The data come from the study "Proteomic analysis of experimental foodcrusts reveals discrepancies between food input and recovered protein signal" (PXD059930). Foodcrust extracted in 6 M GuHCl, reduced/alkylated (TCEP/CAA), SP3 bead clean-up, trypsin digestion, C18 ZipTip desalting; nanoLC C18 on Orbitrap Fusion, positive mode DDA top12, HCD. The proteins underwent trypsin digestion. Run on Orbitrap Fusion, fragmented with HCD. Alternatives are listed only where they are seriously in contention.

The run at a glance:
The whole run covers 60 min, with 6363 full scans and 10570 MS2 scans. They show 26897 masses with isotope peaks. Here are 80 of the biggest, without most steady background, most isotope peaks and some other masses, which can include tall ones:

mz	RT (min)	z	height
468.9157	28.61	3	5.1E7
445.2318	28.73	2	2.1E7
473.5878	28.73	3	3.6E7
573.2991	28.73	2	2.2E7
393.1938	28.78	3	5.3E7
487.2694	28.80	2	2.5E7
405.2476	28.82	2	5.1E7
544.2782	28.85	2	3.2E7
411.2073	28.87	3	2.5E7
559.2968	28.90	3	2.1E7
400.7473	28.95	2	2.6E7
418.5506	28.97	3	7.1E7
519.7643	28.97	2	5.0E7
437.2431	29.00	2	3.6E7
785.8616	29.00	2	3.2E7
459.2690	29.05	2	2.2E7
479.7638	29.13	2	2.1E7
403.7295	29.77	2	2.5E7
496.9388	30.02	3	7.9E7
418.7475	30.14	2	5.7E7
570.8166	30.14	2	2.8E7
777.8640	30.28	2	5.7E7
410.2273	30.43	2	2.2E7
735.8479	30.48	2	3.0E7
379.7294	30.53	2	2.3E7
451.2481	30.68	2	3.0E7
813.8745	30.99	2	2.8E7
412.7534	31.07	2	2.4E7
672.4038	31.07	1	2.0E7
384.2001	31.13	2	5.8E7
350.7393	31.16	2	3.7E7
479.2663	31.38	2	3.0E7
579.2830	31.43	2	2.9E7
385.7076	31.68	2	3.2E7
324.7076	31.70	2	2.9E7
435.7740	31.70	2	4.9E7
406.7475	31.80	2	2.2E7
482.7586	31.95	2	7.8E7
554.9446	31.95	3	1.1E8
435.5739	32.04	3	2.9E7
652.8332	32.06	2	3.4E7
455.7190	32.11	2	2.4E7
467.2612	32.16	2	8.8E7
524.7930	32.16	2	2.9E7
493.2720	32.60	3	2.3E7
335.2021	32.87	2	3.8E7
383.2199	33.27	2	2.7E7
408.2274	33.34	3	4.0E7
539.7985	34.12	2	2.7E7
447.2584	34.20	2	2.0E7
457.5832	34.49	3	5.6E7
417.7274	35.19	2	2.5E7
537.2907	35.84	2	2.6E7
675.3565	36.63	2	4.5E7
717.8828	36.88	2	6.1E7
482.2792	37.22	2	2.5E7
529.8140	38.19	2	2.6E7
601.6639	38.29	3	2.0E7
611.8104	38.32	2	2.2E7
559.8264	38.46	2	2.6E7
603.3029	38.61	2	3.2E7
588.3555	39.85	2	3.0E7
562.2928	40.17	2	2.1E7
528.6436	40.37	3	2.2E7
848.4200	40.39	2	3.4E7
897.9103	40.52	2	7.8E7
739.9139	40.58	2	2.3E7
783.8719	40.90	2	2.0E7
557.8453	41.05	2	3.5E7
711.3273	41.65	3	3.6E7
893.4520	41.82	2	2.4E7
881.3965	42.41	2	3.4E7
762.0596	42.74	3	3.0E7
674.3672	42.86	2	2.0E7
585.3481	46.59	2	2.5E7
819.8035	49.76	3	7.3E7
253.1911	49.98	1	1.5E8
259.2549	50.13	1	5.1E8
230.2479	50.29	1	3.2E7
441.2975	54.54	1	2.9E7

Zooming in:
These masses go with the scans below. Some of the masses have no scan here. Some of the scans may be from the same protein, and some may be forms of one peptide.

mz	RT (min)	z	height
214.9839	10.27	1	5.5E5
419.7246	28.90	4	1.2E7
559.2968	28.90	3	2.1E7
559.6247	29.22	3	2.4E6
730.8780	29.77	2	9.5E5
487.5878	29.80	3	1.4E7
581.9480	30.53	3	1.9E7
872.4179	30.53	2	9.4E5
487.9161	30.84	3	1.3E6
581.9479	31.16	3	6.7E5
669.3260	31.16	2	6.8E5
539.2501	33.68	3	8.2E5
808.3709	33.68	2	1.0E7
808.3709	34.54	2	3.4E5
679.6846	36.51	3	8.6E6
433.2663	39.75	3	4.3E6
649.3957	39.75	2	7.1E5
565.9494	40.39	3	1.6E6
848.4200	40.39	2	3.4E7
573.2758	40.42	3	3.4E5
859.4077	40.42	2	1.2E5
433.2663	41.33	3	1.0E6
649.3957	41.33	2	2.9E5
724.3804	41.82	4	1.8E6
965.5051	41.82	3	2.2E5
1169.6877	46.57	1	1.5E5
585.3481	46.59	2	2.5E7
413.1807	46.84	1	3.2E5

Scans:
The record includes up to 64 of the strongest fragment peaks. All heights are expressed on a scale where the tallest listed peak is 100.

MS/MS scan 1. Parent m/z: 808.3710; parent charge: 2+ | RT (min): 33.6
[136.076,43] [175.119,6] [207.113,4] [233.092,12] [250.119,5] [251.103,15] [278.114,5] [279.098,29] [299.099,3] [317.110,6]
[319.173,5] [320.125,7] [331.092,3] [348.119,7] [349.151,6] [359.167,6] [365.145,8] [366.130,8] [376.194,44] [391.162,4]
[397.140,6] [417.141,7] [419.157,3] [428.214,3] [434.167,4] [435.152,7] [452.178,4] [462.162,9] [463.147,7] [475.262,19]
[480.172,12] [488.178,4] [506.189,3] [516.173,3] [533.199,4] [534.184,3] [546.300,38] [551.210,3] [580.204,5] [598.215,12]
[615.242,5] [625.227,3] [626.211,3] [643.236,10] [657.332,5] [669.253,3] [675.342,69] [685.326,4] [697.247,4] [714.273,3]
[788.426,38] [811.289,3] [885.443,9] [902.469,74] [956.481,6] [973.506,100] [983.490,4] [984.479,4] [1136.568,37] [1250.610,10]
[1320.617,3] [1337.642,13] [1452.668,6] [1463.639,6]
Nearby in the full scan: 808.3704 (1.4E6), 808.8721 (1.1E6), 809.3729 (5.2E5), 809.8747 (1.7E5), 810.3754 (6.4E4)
Peak assignments:
y1	175.119
y3	319.173
y4	376.194
y5	475.262
y6	546.300
y7	675.342
y8	788.426
y9	902.469
y10	973.506
y11	1136.568
y12	1250.610
y13	1337.642
y14	1452.668
b2	279.098
b3	366.130
b4	480.172
b5	643.236
b6	714.273
y4-NH3	359.167
y7-H2O	657.332
y9-NH3	885.443
y10-NH3	956.481
y13-NH3	1320.617
b3-H2O	348.119
b4-H2O	462.162
b4-NH3	463.147
b5-H2O	625.227
b5-NH3	626.211
b6-NH3	697.247
b7-NH3	811.289
a2	251.103
a4	452.178
a5	615.242
NY-CO internal	250.119
NY internal	278.114
DSN-H2O internal	299.099
DSN internal	317.110
NYA internal	349.151
SNY internal	365.145
ANIE internal	428.214
Y immonium	136.076
Candidates: {"YDSNYANIEAVGGSR": 0.99}
Source protein: rRNA N-glycosylase (BVRB_4g097610, A0A0J8E469)

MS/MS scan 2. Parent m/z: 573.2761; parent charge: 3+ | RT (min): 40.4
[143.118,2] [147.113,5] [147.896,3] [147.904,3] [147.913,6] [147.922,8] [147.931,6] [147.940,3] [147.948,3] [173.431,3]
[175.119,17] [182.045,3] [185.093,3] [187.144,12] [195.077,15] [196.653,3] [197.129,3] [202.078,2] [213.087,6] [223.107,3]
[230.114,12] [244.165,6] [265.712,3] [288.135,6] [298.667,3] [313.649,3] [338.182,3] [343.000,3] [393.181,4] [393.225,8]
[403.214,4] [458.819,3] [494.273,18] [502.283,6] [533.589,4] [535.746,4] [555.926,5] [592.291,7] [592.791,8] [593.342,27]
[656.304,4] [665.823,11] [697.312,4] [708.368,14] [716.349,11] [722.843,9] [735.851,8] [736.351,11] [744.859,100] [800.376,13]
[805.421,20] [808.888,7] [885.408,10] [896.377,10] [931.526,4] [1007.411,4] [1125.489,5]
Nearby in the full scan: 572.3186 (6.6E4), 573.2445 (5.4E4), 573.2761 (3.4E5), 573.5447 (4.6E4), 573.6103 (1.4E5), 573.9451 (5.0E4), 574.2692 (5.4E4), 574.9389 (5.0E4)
Peak assignments:
y1	175.119
y3	393.225
y4	494.273
y5	593.342
y6	708.368
y7	805.421
y7^2	403.214
y9^2	535.746
y10^2	592.291
y11^2	665.823
y12^2	716.349
y13^2	744.859
y14^2	808.888
b2	230.114
b10	1125.489
y13-H2O^2	735.851
y13-NH3^2	736.351
y14-NH3^2	800.376
b2-NH3	213.087
b8-NH3	896.377
y10^2 13C	592.791
Candidates: {"TQGTFLNEPDVTFAR, carrying a sodium ion in place of a proton (+21.982 Da) at an undetermined site": 0.90}
Source protein: rRNA N-glycosylase (BVRB_4g097610, A0A0J8E469)

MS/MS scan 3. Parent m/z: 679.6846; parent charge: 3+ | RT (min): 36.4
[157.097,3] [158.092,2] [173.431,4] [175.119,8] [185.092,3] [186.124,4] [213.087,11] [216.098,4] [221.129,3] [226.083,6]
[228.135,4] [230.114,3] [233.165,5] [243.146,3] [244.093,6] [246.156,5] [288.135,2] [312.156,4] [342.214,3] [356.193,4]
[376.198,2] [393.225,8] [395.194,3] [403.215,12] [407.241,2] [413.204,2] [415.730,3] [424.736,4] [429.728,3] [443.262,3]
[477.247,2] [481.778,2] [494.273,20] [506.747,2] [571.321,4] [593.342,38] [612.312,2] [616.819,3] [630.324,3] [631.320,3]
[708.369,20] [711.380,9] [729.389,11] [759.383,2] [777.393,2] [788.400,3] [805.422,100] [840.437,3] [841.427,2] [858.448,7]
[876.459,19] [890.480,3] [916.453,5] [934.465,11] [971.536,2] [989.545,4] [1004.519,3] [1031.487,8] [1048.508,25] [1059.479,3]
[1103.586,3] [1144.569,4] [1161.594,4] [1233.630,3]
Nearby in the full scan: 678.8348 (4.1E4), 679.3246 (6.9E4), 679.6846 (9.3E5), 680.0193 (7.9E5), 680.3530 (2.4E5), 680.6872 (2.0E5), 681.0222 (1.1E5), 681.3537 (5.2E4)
Relative to scan 2, this peptide measures about 319.23 Da heavier. Recurring here: scan 2's y1, y3, y4, y5, y6, y7 and y7^2.
Peak assignments:
y1	175.119
y2	246.156
y3	393.225
y4	494.273
y5	593.342
y6	708.369
y7	805.422
y7^2	403.215
y8	934.465
y9	1048.508
y10	1161.594
b2	157.097
b4	342.214
b5	443.262
b6	571.321
b8	729.389
b9	876.459
b10	989.545
b11	1103.586
b12^2	616.819
y1-NH3	158.092
y3-NH3	376.198
y4-NH3	477.247
y7-NH3	788.400
y8-H2O	916.453
y9-NH3	1031.487
y10-NH3	1144.569
b8-H2O	711.380
b8-H2O^2	356.193
b9-H2O	858.448
b9-H2O^2	429.728
b10-H2O	971.536
a3	186.124
PD-CO internal	185.092
PD internal	213.087
NE-CO internal	216.098
NE-H2O internal	226.083
LN internal	228.135
TQ internal	230.114
GGK internal	243.146
NE internal	244.093
PDV internal	312.156
PDVT internal	413.204
Candidates: {"VGGKTQGTFLNEPDVTFAR": 0.99}
Source protein: rRNA N-glycosylase (BVRB_4g097610, A0A0J8E469)

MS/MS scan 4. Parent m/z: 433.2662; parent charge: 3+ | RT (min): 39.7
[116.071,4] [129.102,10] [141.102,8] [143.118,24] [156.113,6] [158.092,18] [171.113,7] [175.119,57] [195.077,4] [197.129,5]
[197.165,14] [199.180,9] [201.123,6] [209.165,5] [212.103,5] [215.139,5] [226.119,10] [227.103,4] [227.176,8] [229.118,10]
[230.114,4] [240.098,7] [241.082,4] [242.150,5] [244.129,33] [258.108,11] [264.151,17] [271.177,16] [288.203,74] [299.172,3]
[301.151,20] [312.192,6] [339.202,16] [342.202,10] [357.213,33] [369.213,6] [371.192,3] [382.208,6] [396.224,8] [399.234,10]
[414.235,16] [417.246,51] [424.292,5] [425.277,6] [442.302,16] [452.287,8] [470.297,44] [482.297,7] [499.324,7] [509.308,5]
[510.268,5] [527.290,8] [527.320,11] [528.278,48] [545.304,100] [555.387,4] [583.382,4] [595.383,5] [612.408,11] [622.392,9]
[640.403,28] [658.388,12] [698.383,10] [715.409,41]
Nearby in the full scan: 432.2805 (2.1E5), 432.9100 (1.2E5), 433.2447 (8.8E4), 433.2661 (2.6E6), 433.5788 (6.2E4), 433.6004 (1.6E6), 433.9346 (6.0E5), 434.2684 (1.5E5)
Peak assignments:
y1	175.119
y2	288.203
y3	417.246
y4	545.304
y5	658.388
y6	715.409
b2	244.129
b3	357.213
b4	470.297
b5	583.382
b6	640.403
y1-NH3	158.092
y2-NH3	271.177
y3-H2O	399.234
y4-H2O	527.290
y4-NH3	528.278
y4-H2O^2	264.151
y6-NH3	698.383
b2-H2O	226.119
b2-NH3	227.103
b3-H2O	339.202
b4-H2O	452.287
b6-H2O	622.392
b6-NH3^2	312.192
a4	442.302
a5	555.387
a6	612.408
LG-CO internal	143.118
LG internal	171.113
LL-CO internal	199.180
DL-CO internal	201.123
LL internal	227.176
DL internal	229.118
QE-CO internal	230.114
QE-H2O internal	240.098
LQ internal	242.150
QE internal	258.108
GLQ internal	299.172
DLL internal	342.202
LQE internal	371.192
Candidates: {"KDLLLGLQELR": 0.99}
Source protein: rRNA N-glycosylase (BVRB_4g097610, A0A0J8E469)

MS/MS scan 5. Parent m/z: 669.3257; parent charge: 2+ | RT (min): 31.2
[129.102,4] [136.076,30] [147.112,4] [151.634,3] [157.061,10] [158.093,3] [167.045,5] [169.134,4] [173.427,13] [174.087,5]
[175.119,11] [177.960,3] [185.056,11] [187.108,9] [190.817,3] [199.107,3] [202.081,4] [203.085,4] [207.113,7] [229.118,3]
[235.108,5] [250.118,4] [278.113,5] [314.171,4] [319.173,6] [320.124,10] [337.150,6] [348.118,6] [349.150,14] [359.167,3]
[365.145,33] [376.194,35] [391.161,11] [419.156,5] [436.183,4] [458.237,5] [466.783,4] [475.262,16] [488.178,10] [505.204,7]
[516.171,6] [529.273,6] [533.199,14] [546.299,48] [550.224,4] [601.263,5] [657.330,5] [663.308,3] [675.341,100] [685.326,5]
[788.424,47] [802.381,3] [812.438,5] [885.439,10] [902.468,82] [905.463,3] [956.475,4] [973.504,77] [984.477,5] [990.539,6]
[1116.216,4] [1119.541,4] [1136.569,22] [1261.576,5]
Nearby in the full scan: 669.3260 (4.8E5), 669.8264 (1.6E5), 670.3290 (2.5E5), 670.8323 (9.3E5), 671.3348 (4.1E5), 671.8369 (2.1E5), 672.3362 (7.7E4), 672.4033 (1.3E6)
Compared with scan 1, this peptide measures about 278.09 Da lighter. The peaks in common include that scan's y4, y5, y6, y7, y8, y9, y10 and y11. Moved by the same mass: that scan's b4 to 202.081 (b2 here), b5 to 365.145 (b3 here), b6 to 436.183 (b4 here).
Peak assignments:
y1	175.119
y3	319.173
y4	376.194
y5	475.262
y6	546.299
y7	675.341
y8	788.424
y9	902.468
y10	973.504
y11	1136.569
b2	202.081
b3	365.145
b4	436.183
b5	550.224
b6	663.308
y1-NH3	158.093
y4-NH3	359.167
y5-NH3	458.237
y6-NH3	529.273
y7-H2O	657.330
y9-NH3	885.439
y10-NH3	956.475
y11-NH3	1119.541
b2-NH3	185.056
b3-NH3	348.118
b4-NH3	419.156
b5-NH3	533.199
a2	174.087
a3	337.150
YA-CO internal	207.113
YA internal	235.108
NY-CO internal	250.118
NY internal	278.113
IEA internal	314.171
NYA internal	349.150
Y immonium	136.076
Candidates: {"SNYANIEAVGGSR": 0.99}
Source protein: rRNA N-glycosylase (BVRB_4g097610, A0A0J8E469)

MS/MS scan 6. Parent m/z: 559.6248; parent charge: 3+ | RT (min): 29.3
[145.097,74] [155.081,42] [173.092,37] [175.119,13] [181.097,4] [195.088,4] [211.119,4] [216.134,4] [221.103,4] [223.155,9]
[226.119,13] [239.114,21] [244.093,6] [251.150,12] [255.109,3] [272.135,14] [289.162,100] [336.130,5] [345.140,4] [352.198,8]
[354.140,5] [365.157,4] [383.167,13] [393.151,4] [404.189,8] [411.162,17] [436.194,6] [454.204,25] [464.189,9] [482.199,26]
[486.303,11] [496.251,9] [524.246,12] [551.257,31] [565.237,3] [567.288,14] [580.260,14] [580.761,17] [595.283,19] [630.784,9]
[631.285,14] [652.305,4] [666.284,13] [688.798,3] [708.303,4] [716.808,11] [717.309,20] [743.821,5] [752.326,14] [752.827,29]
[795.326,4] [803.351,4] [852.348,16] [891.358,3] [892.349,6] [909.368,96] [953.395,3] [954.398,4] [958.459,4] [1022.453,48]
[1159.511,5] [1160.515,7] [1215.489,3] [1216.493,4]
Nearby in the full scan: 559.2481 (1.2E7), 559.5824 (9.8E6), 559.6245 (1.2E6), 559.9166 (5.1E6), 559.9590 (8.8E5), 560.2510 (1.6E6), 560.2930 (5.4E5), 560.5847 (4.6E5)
Peak assignments: none
Candidates: unidentified

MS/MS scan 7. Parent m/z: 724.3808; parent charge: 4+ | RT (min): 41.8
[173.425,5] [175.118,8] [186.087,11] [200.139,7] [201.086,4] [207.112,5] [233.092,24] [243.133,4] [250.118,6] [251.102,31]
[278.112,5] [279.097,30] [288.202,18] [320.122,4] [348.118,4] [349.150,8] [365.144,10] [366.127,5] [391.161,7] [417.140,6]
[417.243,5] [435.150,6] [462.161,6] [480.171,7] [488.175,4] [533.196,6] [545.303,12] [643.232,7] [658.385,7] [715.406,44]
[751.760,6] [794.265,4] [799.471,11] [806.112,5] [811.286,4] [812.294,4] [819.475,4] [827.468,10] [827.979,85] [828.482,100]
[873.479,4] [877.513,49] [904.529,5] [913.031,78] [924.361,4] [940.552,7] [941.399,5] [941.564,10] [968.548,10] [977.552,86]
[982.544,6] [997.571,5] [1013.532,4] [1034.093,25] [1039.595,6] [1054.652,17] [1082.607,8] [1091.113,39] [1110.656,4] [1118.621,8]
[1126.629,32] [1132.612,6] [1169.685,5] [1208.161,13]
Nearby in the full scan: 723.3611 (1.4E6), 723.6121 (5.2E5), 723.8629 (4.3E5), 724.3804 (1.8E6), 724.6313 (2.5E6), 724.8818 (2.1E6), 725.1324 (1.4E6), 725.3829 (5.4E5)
Compared with scan 1, this peptide measures about 1278.77 Da heavier. The peaks in common include that scan's b2, b3, b4, b5 and y1.
Peak assignments:
y1	175.118
y2	288.202
y3	417.243
y4	545.303
y5	658.385
y6	715.406
y7	828.482
y8	941.564
y9	1054.652
y10	1169.685
y14^2	799.471
y15^2	827.979
y16^2	877.513
y17^2	913.031
y18^2	977.552
y19^2	1034.093
y20^2	1091.113
y21^2	1126.629
y22^2	1208.161
b2	279.097
b3	366.127
b4	480.171
b5	643.232
b8	941.399
y15-NH3^2	819.475
y17-NH3^2	904.529
y18-H2O^2	968.548
y20-NH3^2	1082.607
b3-H2O	348.118
b4-H2O	462.161
b7-NH3	811.286
b8-NH3	924.361
a2	251.102
AN internal	186.087
EA internal	201.086
IE internal	243.133
NY-CO internal	250.118
NY internal	278.112
NYA internal	349.150
SNY internal	365.144
Candidates: {"YDSNYANIEAVGGSRKDLLLGLQELR": 0.99}
Source protein: rRNA N-glycosylase (BVRB_4g097610, A0A0J8E469)

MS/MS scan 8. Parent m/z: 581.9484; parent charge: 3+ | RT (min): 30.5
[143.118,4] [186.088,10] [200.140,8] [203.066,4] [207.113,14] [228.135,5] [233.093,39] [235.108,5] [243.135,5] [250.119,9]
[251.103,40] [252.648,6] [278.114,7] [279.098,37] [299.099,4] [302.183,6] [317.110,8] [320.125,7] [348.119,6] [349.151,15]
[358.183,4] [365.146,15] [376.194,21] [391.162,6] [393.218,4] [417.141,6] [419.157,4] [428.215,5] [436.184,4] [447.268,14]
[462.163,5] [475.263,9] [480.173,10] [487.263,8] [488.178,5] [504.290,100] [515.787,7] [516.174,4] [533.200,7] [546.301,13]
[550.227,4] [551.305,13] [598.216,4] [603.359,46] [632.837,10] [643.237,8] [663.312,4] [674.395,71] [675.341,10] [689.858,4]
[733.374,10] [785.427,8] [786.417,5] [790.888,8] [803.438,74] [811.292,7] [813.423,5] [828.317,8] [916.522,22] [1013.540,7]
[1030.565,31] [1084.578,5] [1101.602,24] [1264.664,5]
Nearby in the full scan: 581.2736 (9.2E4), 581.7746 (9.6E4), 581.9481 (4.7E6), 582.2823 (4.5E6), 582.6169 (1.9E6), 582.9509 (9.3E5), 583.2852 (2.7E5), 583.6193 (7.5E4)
Against scan 1, this peptide measures about 128.10 Da heavier. Recurring here: scan 1's b2, b4 and b5. Moved by the same mass: scan 1's y3 to 447.268 (y4 here), y4 to 504.290 (y5 here), y5 to 603.359 (y6 here), y6 to 674.395 (y7 here), y7 to 803.438 (y8 here).
Peak assignments:
y4	447.268
y5	504.290
y5^2	252.648
y6	603.359
y6^2	302.183
y7	674.395
y8	803.438
y9	916.522
y10	1030.565
y10^2	515.787
y11	1101.602
y11^2	551.305
y12	1264.664
y12^2	632.837
y13^2	689.858
y14^2	733.374
y15^2	790.888
b2	279.098
b4	480.173
b5	643.237
b7	828.317
y5-NH3	487.263
y8-H2O	785.427
y8-NH3	786.417
y8-H2O^2	393.218
y10-NH3	1013.540
y11-NH3	1084.578
b3-H2O	348.119
b4-H2O	462.163
b7-NH3	811.292
a2	251.103
AN internal	186.088
NI-CO internal	200.140
DS internal	203.066
YA-CO internal	207.113
NI internal	228.135
YA internal	235.108
IE internal	243.135
NY-CO internal	250.119
NY internal	278.114
DSN-H2O internal	299.099
DSN internal	317.110
NYA internal	349.151
GGSR internal	358.183
SNY internal	365.146
ANIE internal	428.215
SNYA internal	436.184
Candidates: {"YDSNYANIEAVGGSRK": 0.99}
Source protein: rRNA N-glycosylase (BVRB_4g097610, A0A0J8E469)

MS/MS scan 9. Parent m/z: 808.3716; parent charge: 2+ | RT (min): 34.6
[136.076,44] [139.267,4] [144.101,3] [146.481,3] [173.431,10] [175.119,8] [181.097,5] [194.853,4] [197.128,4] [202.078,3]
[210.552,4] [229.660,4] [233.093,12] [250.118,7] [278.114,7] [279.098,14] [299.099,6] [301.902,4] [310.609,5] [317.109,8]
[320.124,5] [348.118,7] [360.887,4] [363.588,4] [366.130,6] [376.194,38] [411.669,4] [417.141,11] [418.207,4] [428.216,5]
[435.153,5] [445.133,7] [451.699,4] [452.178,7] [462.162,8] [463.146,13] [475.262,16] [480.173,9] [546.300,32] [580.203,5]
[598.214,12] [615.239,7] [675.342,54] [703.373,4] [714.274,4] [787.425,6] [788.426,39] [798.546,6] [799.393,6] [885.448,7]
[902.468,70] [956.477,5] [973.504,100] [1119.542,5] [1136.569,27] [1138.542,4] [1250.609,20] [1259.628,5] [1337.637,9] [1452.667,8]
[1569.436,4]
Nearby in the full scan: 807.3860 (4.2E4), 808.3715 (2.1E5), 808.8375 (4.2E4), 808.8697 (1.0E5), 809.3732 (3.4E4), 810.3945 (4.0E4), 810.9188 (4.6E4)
Same precursor as scan 1. The peaks in common include scan 1's y7, y8, y9, y10, y11, y12, y13 and y14.
Peak assignments:
y1	175.119
y4	376.194
y5	475.262
y6	546.300
y7	675.342
y8	788.426
y9	902.468
y10	973.504
y11	1136.569
y12	1250.609
y13	1337.637
y14	1452.667
b2	279.098
b3	366.130
b4	480.173
b6	714.274
y9-NH3	885.448
y10-NH3	956.477
y11-NH3	1119.542
b3-H2O	348.118
b4-H2O	462.162
b4-NH3	463.146
a4	452.178
NY-CO internal	250.118
NY internal	278.114
DSN-H2O internal	299.099
DSN internal	317.109
ANIE internal	428.216
Y immonium	136.076
Candidates: {"YDSNYANIEAVGGSR": 0.99}
Source protein: rRNA N-glycosylase (BVRB_4g097610, A0A0J8E469)

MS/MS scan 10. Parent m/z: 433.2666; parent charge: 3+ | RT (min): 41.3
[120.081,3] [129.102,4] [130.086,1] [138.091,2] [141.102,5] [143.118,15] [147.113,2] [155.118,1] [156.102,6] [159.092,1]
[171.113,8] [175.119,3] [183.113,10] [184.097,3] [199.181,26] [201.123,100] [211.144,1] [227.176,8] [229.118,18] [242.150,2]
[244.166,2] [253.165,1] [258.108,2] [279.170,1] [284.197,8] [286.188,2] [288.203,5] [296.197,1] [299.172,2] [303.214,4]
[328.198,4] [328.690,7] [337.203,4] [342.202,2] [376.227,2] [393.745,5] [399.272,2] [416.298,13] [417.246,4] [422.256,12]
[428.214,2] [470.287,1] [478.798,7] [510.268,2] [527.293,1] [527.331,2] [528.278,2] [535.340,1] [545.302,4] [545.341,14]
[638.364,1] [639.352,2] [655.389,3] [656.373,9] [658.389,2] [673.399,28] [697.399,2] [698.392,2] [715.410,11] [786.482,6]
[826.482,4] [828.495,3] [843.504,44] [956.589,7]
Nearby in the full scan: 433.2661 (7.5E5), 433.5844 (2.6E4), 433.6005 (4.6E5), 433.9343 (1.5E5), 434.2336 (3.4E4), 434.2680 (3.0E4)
Peak assignments:
y1	147.113
y2	303.214
y3	416.298
y4	545.341
y5	673.399
y5^2	337.203
y6	786.482
y6^2	393.745
y7	843.504
y7^2	422.256
y8	956.589
y8^2	478.798
y9^2	535.340
b2	229.118
b3	342.202
y1-H2O	129.102
y1-NH3	130.086
y2-NH3	286.188
y3-NH3	399.272
y4-H2O	527.331
y5-H2O	655.389
y5-NH3	656.373
y5-H2O^2	328.198
y5-NH3^2	328.690
y7-NH3	826.482
y8-NH3^2	470.287
a2	201.123
LG-CO internal	143.118
LG internal	171.113
LL-CO internal	199.181
LL internal	227.176
LQ internal	242.150
QE internal	258.108
LLG internal	284.197
GLQ internal	299.172
GLQE internal	428.214
QELR internal	527.293
Candidates: {"DLLLGLQELRK": 0.99}
Source protein: rRNA N-glycosylase (BVRB_4g097610, A0A0J8E469)

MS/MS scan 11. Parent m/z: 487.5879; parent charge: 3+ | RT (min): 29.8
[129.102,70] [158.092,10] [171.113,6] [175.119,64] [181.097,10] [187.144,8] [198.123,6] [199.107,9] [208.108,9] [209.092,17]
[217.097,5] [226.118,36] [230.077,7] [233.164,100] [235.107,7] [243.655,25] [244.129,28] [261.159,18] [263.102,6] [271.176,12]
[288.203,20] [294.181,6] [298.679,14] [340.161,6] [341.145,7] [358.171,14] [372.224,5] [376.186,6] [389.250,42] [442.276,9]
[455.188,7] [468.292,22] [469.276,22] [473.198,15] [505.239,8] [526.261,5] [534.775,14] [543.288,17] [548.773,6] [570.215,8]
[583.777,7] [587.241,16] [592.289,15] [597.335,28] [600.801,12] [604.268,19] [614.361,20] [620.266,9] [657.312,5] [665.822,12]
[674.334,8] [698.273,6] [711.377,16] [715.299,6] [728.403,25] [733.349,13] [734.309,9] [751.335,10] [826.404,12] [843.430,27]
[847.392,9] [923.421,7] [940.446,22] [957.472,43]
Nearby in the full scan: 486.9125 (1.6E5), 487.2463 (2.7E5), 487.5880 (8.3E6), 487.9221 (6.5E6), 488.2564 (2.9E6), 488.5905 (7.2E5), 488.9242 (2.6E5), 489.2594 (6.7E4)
Peak assignments:
y1	175.119
y2	288.203
y3	389.250
y4^2	243.655
y5	614.361
y6	728.403
y7	843.430
y8	957.472
y9^2	543.288
y10^2	600.801
y11^2	674.334
b2	261.159
b3	376.186
b6	733.349
b7	847.392
y1-NH3	158.092
y2-NH3	271.176
y3-NH3	372.224
y4-H2O	468.292
y4-NH3	469.276
y5-NH3	597.335
y5-H2O^2	298.679
y6-NH3	711.377
y7-NH3	826.404
y8-NH3	940.446
y9-NH3^2	534.775
y10-NH3^2	592.289
y11-NH3^2	665.822
b3-H2O	358.171
b4-NH3^2	244.129
a2	233.164
PT-CO internal	171.113
PT-H2O internal	181.097
QP-CO internal	198.123
PT internal	199.107
QP internal	226.118
ND internal	230.077
FD-CO internal	235.107
FD internal	263.102
NQP internal	340.161
DNQP internal	455.188
DKND internal	473.198
FDKN internal	505.239
Candidates: {"LFDKNDNQPTLR": 0.99}
Source protein: rRNA N-glycosylase (BVRB_4g097610, A0A0J8E469)

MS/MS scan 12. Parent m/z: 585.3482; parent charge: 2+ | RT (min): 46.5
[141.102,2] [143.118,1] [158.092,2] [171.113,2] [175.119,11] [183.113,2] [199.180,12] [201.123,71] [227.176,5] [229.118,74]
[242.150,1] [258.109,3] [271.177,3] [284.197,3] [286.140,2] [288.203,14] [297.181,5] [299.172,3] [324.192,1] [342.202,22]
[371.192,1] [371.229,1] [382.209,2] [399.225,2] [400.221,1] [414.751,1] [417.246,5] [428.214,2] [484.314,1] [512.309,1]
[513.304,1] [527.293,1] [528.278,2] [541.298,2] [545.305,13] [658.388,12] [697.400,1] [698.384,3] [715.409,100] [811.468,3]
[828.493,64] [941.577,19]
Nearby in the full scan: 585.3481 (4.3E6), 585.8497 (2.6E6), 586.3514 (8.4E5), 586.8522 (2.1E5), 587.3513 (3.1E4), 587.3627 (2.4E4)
Against scan 4, this peptide measures about 128.09 Da lighter. Recurring here: that scan's y1, y2, y3, y4, y5 and y6. Shifted by that mass: scan 4's b3 to 229.118 (b2 here), b4 to 342.202 (b3 here), b6 to 512.309 (b5 here).
Peak assignments:
y1	175.119
y2	288.203
y3	417.246
y4	545.305
y5	658.388
y6	715.409
y7	828.493
y7^2	414.751
y8	941.577
b2	229.118
b3	342.202
b5	512.309
y1-NH3	158.092
y2-NH3	271.177
y3-NH3	400.221
y4-H2O	527.293
y4-NH3	528.278
y6-H2O	697.400
y6-NH3	698.384
y7-NH3	811.468
b3-H2O	324.192
a2	201.123
a5	484.314
LG-CO internal	143.118
LG internal	171.113
LL-CO internal	199.180
LL internal	227.176
LQ internal	242.150
QE internal	258.109
LLG internal	284.197
GLQ internal	299.172
LQE internal	371.192
GLQE internal	428.214
Candidates: {"DLLLGLQELR": 0.99}
Source protein: rRNA N-glycosylase (BVRB_4g097610, A0A0J8E469)

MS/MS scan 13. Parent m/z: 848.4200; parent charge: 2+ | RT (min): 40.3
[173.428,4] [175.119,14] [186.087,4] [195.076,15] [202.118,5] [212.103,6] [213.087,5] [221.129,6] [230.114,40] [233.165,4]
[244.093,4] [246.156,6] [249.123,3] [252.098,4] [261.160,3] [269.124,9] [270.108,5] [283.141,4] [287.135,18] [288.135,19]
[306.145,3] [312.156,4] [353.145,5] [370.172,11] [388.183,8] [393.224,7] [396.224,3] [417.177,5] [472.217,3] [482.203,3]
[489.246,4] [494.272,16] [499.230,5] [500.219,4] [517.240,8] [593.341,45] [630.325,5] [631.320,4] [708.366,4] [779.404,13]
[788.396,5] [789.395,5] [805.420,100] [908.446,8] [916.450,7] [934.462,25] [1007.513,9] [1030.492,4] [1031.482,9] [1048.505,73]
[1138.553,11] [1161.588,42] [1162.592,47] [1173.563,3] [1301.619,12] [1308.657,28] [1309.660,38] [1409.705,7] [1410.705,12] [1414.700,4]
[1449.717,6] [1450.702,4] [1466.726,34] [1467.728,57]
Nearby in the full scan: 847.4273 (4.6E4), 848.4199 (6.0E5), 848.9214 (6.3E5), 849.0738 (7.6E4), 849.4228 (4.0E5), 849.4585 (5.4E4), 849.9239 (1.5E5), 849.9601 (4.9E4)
Relative to scan 2, the neutral mass is about 21.98 Da lighter. Shared peaks include scan 2's b2, y1, y3, y4, y5, y6 and y7.
Peak assignments:
y1	175.119
y2	246.156
y3	393.224
y4	494.272
y5	593.341
y6	708.366
y7	805.420
y8	934.462
y9	1048.505
y10	1161.588
y11	1308.657
y12	1409.705
y13	1466.726
b2	230.114
b3	287.135
b4	388.183
y7-NH3	788.396
y8-H2O	916.450
y9-H2O	1030.492
y9-NH3	1031.482
b2-H2O	212.103
b2-NH3	213.087
b3-H2O	269.124
b3-NH3	270.108
b4-H2O	370.172
b5-H2O	517.240
b6-H2O	630.325
a2	202.118
QG internal	186.087
TF-CO internal	221.129
FL-CO internal	233.165
NE internal	244.093
TF internal	249.123
FL internal	261.160
GTF-H2O internal	288.135
GTF internal	306.145
PDV internal	312.156
y10 13C	1162.592
y11 13C	1309.660
y13 13C	1467.728
Candidates: {"TQGTFLNEPDVTFAR": 0.99}
Source protein: rRNA N-glycosylase (BVRB_4g097610, A0A0J8E469)

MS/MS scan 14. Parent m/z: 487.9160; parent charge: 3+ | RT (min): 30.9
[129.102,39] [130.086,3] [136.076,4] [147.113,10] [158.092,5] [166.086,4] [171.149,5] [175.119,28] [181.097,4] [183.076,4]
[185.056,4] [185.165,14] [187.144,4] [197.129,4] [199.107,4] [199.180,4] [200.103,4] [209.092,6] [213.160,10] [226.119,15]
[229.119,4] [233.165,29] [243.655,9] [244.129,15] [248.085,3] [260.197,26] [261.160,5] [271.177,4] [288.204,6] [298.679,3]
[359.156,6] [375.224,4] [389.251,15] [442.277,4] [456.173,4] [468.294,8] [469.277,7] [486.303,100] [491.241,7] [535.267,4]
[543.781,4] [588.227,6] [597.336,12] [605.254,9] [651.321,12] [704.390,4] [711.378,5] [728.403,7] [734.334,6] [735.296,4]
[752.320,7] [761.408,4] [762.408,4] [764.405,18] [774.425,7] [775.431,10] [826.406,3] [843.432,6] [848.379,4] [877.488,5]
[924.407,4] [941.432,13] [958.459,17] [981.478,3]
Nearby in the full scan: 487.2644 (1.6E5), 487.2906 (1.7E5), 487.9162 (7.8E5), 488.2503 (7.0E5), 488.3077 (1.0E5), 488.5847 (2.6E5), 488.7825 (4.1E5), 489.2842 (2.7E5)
Against scan 11, the neutral mass is about 0.98 Da heavier. Recurring here: that scan's b2, y1, y2, y3, y4^2, y6 and y7. Shifted by that mass, divided by the ion's charge: scan 11's b6 to 734.334, b7 to 848.379, y8 to 958.459, y9^2 to 543.781.
Peak assignments:
y1	175.119
y2	288.204
y3	389.251
y4	486.303
y4^2	243.655
y6	728.403
y7	843.432
y8	958.459
y9^2	543.781
b2	261.160
b6	734.334
b7	848.379
y1-NH3	158.092
y2-NH3	271.177
y4-H2O	468.294
y4-NH3	469.277
y5-NH3	597.336
y5-H2O^2	298.679
y6-NH3	711.378
y7-NH3	826.406
y8-NH3	941.432
y9-NH3^2	535.267
b4-NH3^2	244.129
b6-NH3^2	359.156
a2	233.165
PT-H2O internal	181.097
PT internal	199.107
QP internal	226.119
Candidates: {"LFDKN[Deamidated]DNQPTLR": 0.99}
Source protein: rRNA N-glycosylase (BVRB_4g097610, A0A0J8E469)

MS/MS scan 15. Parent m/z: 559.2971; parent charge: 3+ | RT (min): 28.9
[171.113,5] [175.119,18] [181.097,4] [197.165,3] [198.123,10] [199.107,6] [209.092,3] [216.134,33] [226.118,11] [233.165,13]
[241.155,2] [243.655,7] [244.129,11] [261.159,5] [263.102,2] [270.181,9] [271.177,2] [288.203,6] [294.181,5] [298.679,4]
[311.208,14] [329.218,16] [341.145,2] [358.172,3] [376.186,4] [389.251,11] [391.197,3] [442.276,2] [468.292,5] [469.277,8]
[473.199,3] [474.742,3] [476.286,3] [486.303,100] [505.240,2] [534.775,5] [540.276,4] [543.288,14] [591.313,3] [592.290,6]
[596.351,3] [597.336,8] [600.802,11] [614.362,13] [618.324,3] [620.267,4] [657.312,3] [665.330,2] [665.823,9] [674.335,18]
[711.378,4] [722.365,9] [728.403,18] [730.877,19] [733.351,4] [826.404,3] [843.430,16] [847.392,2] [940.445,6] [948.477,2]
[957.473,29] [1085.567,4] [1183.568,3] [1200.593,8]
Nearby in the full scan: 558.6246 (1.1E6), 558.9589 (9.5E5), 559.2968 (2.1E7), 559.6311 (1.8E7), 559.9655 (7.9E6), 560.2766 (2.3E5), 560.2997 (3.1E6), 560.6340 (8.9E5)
Relative to scan 11, the neutral mass is about 215.13 Da heavier. The peaks in common include scan 11's y4^2, y5, y6, y7, y8, y9^2, y10^2 and y11^2. Moved by the same mass: scan 11's b2 to 476.286 (b4 here), b3 to 591.313 (b5 here), b6 to 948.477 (b8 here).
Peak assignments:
y1	175.119
y2	288.203
y3	389.251
y4	486.303
y4^2	243.655
y5	614.362
y6	728.403
y7	843.430
y8	957.473
y9	1085.567
y9^2	543.288
y10	1200.593
y10^2	600.802
y11^2	674.335
y12^2	730.877
b2	216.134
b3	329.218
b4	476.286
b5	591.313
b8	948.477
b8^2	474.742
y2-NH3	271.177
y4-H2O	468.292
y4-NH3	469.277
y5-H2O	596.351
y5-NH3	597.336
y5-H2O^2	298.679
y6-NH3	711.378
y7-NH3	826.404
y8-NH3	940.445
y9-NH3^2	534.775
y10-NH3	1183.568
y10-NH3^2	592.290
y11-H2O^2	665.330
y11-NH3^2	665.823
y12-NH3^2	722.365
b2-H2O	198.123
b2-NH3	199.107
b3-H2O	311.208
QP internal	226.118
LF-CO internal	233.165
DK internal	244.129
LF internal	261.159
FD internal	263.102
DKN internal	358.172
LFD internal	376.186
FDK internal	391.197
DKND internal	473.199
FDKN internal	505.240
Candidates: {"SKLFDKNDNQPTLR": 0.99}
Source protein: rRNA N-glycosylase (BVRB_4g097610, A0A0J8E469)

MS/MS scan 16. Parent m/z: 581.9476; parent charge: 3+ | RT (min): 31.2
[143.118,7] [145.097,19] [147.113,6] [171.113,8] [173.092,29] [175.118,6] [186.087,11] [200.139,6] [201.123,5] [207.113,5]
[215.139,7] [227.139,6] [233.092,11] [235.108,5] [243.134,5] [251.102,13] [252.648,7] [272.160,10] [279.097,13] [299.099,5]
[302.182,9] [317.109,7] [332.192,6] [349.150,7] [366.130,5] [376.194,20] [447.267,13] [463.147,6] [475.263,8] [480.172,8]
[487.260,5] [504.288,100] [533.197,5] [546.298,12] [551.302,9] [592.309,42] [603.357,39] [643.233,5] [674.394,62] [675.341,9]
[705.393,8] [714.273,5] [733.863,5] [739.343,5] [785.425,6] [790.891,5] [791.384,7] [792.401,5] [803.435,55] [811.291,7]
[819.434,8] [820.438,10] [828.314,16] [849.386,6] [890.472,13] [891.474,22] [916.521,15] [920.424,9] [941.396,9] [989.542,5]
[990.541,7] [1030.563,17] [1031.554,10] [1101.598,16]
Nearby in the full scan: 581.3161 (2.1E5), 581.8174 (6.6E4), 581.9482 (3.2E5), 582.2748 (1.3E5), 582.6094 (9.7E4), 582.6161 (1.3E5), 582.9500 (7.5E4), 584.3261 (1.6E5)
The same precursor as scan 8. Recurring here: that scan's y6^2, y7, y8, y9, y10, y11, y11^2 and y15^2.
Peak assignments:
y1	147.113
y4	447.267
y5	504.288
y5^2	252.648
y6	603.357
y6^2	302.182
y7	674.394
y8	803.435
y9	916.521
y10	1030.563
y11	1101.598
y11^2	551.302
y15^2	790.891
b2	279.097
b3	366.130
b4	480.172
b5	643.233
b6	714.273
b7	828.314
b8	941.396
y5-NH3	487.260
y8-H2O	785.425
b4-NH3	463.147
b7-NH3	811.291
a2	251.102
AV-CO internal	143.118
AV internal	171.113
AN internal	186.087
YA-CO internal	207.113
IE-CO internal	215.139
YA internal	235.108
IE internal	243.134
DSN-H2O internal	299.099
DSN internal	317.109
NYA internal	349.150
Candidates: {"YDSNYANIEAVGGSRK": 0.99}
Source protein: rRNA N-glycosylase (BVRB_4g097610, A0A0J8E469)

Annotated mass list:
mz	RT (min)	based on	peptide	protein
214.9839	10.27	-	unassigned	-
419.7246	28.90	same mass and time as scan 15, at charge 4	SKLFDKNDNQPTLR	rRNA N-glycosylase (A0A0J8E469)
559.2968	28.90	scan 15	SKLFDKNDNQPTLR	rRNA N-glycosylase (A0A0J8E469)
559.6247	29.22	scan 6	unassigned	-
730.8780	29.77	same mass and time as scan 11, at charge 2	LFDKNDNQPTLR	rRNA N-glycosylase (A0A0J8E469)
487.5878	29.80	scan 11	LFDKNDNQPTLR	rRNA N-glycosylase (A0A0J8E469)
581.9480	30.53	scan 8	YDSNYANIEAVGGSRK	rRNA N-glycosylase (A0A0J8E469)
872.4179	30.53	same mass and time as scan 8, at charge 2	YDSNYANIEAVGGSRK	rRNA N-glycosylase (A0A0J8E469)
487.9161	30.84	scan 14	LFDKN[Deamidated]DNQPTLR	rRNA N-glycosylase (A0A0J8E469)
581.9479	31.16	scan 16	YDSNYANIEAVGGSRK	rRNA N-glycosylase (A0A0J8E469)
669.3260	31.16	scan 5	SNYANIEAVGGSR	rRNA N-glycosylase (A0A0J8E469)
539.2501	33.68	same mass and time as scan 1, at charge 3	YDSNYANIEAVGGSR	rRNA N-glycosylase (A0A0J8E469)
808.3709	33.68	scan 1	YDSNYANIEAVGGSR	rRNA N-glycosylase (A0A0J8E469)
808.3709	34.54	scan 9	YDSNYANIEAVGGSR	rRNA N-glycosylase (A0A0J8E469)
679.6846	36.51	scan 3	VGGKTQGTFLNEPDVTFAR	rRNA N-glycosylase (A0A0J8E469)
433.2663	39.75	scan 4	KDLLLGLQELR	rRNA N-glycosylase (A0A0J8E469)
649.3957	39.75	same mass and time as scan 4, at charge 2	KDLLLGLQELR	rRNA N-glycosylase (A0A0J8E469)
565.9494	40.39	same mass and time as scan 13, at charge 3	TQGTFLNEPDVTFAR	rRNA N-glycosylase (A0A0J8E469)
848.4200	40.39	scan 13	TQGTFLNEPDVTFAR	rRNA N-glycosylase (A0A0J8E469)
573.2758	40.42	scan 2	TQGTFLNEPDVTFAR plus a sodium ion in place of a proton (+21.982 Da), site not determined	rRNA N-glycosylase (A0A0J8E469)
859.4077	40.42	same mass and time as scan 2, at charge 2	TQGTFLNEPDVTFAR with a sodium ion in place of a proton (+21.982 Da) (unlocalised)	rRNA N-glycosylase (A0A0J8E469)
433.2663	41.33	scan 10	DLLLGLQELRK	rRNA N-glycosylase (A0A0J8E469)
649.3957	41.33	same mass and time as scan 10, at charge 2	DLLLGLQELRK	rRNA N-glycosylase (A0A0J8E469)
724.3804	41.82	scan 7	YDSNYANIEAVGGSRKDLLLGLQELR	rRNA N-glycosylase (A0A0J8E469)
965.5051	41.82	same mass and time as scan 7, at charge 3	YDSNYANIEAVGGSRKDLLLGLQELR	rRNA N-glycosylase (A0A0J8E469)
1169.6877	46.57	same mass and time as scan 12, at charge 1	DLLLGLQELR	rRNA N-glycosylase (A0A0J8E469)
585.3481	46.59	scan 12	DLLLGLQELR	rRNA N-glycosylase (A0A0J8E469)
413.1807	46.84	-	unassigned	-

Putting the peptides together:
- Scans 1, 2, 3, 4, 5, 7, 8, 9, 10, 11, 12, 13, 14, 15 and 16: 11 peptides of rRNA N-glycosylase (BVRB_4g097610, A0A0J8E469). These scans cover residues 115-174 of its 325 residues.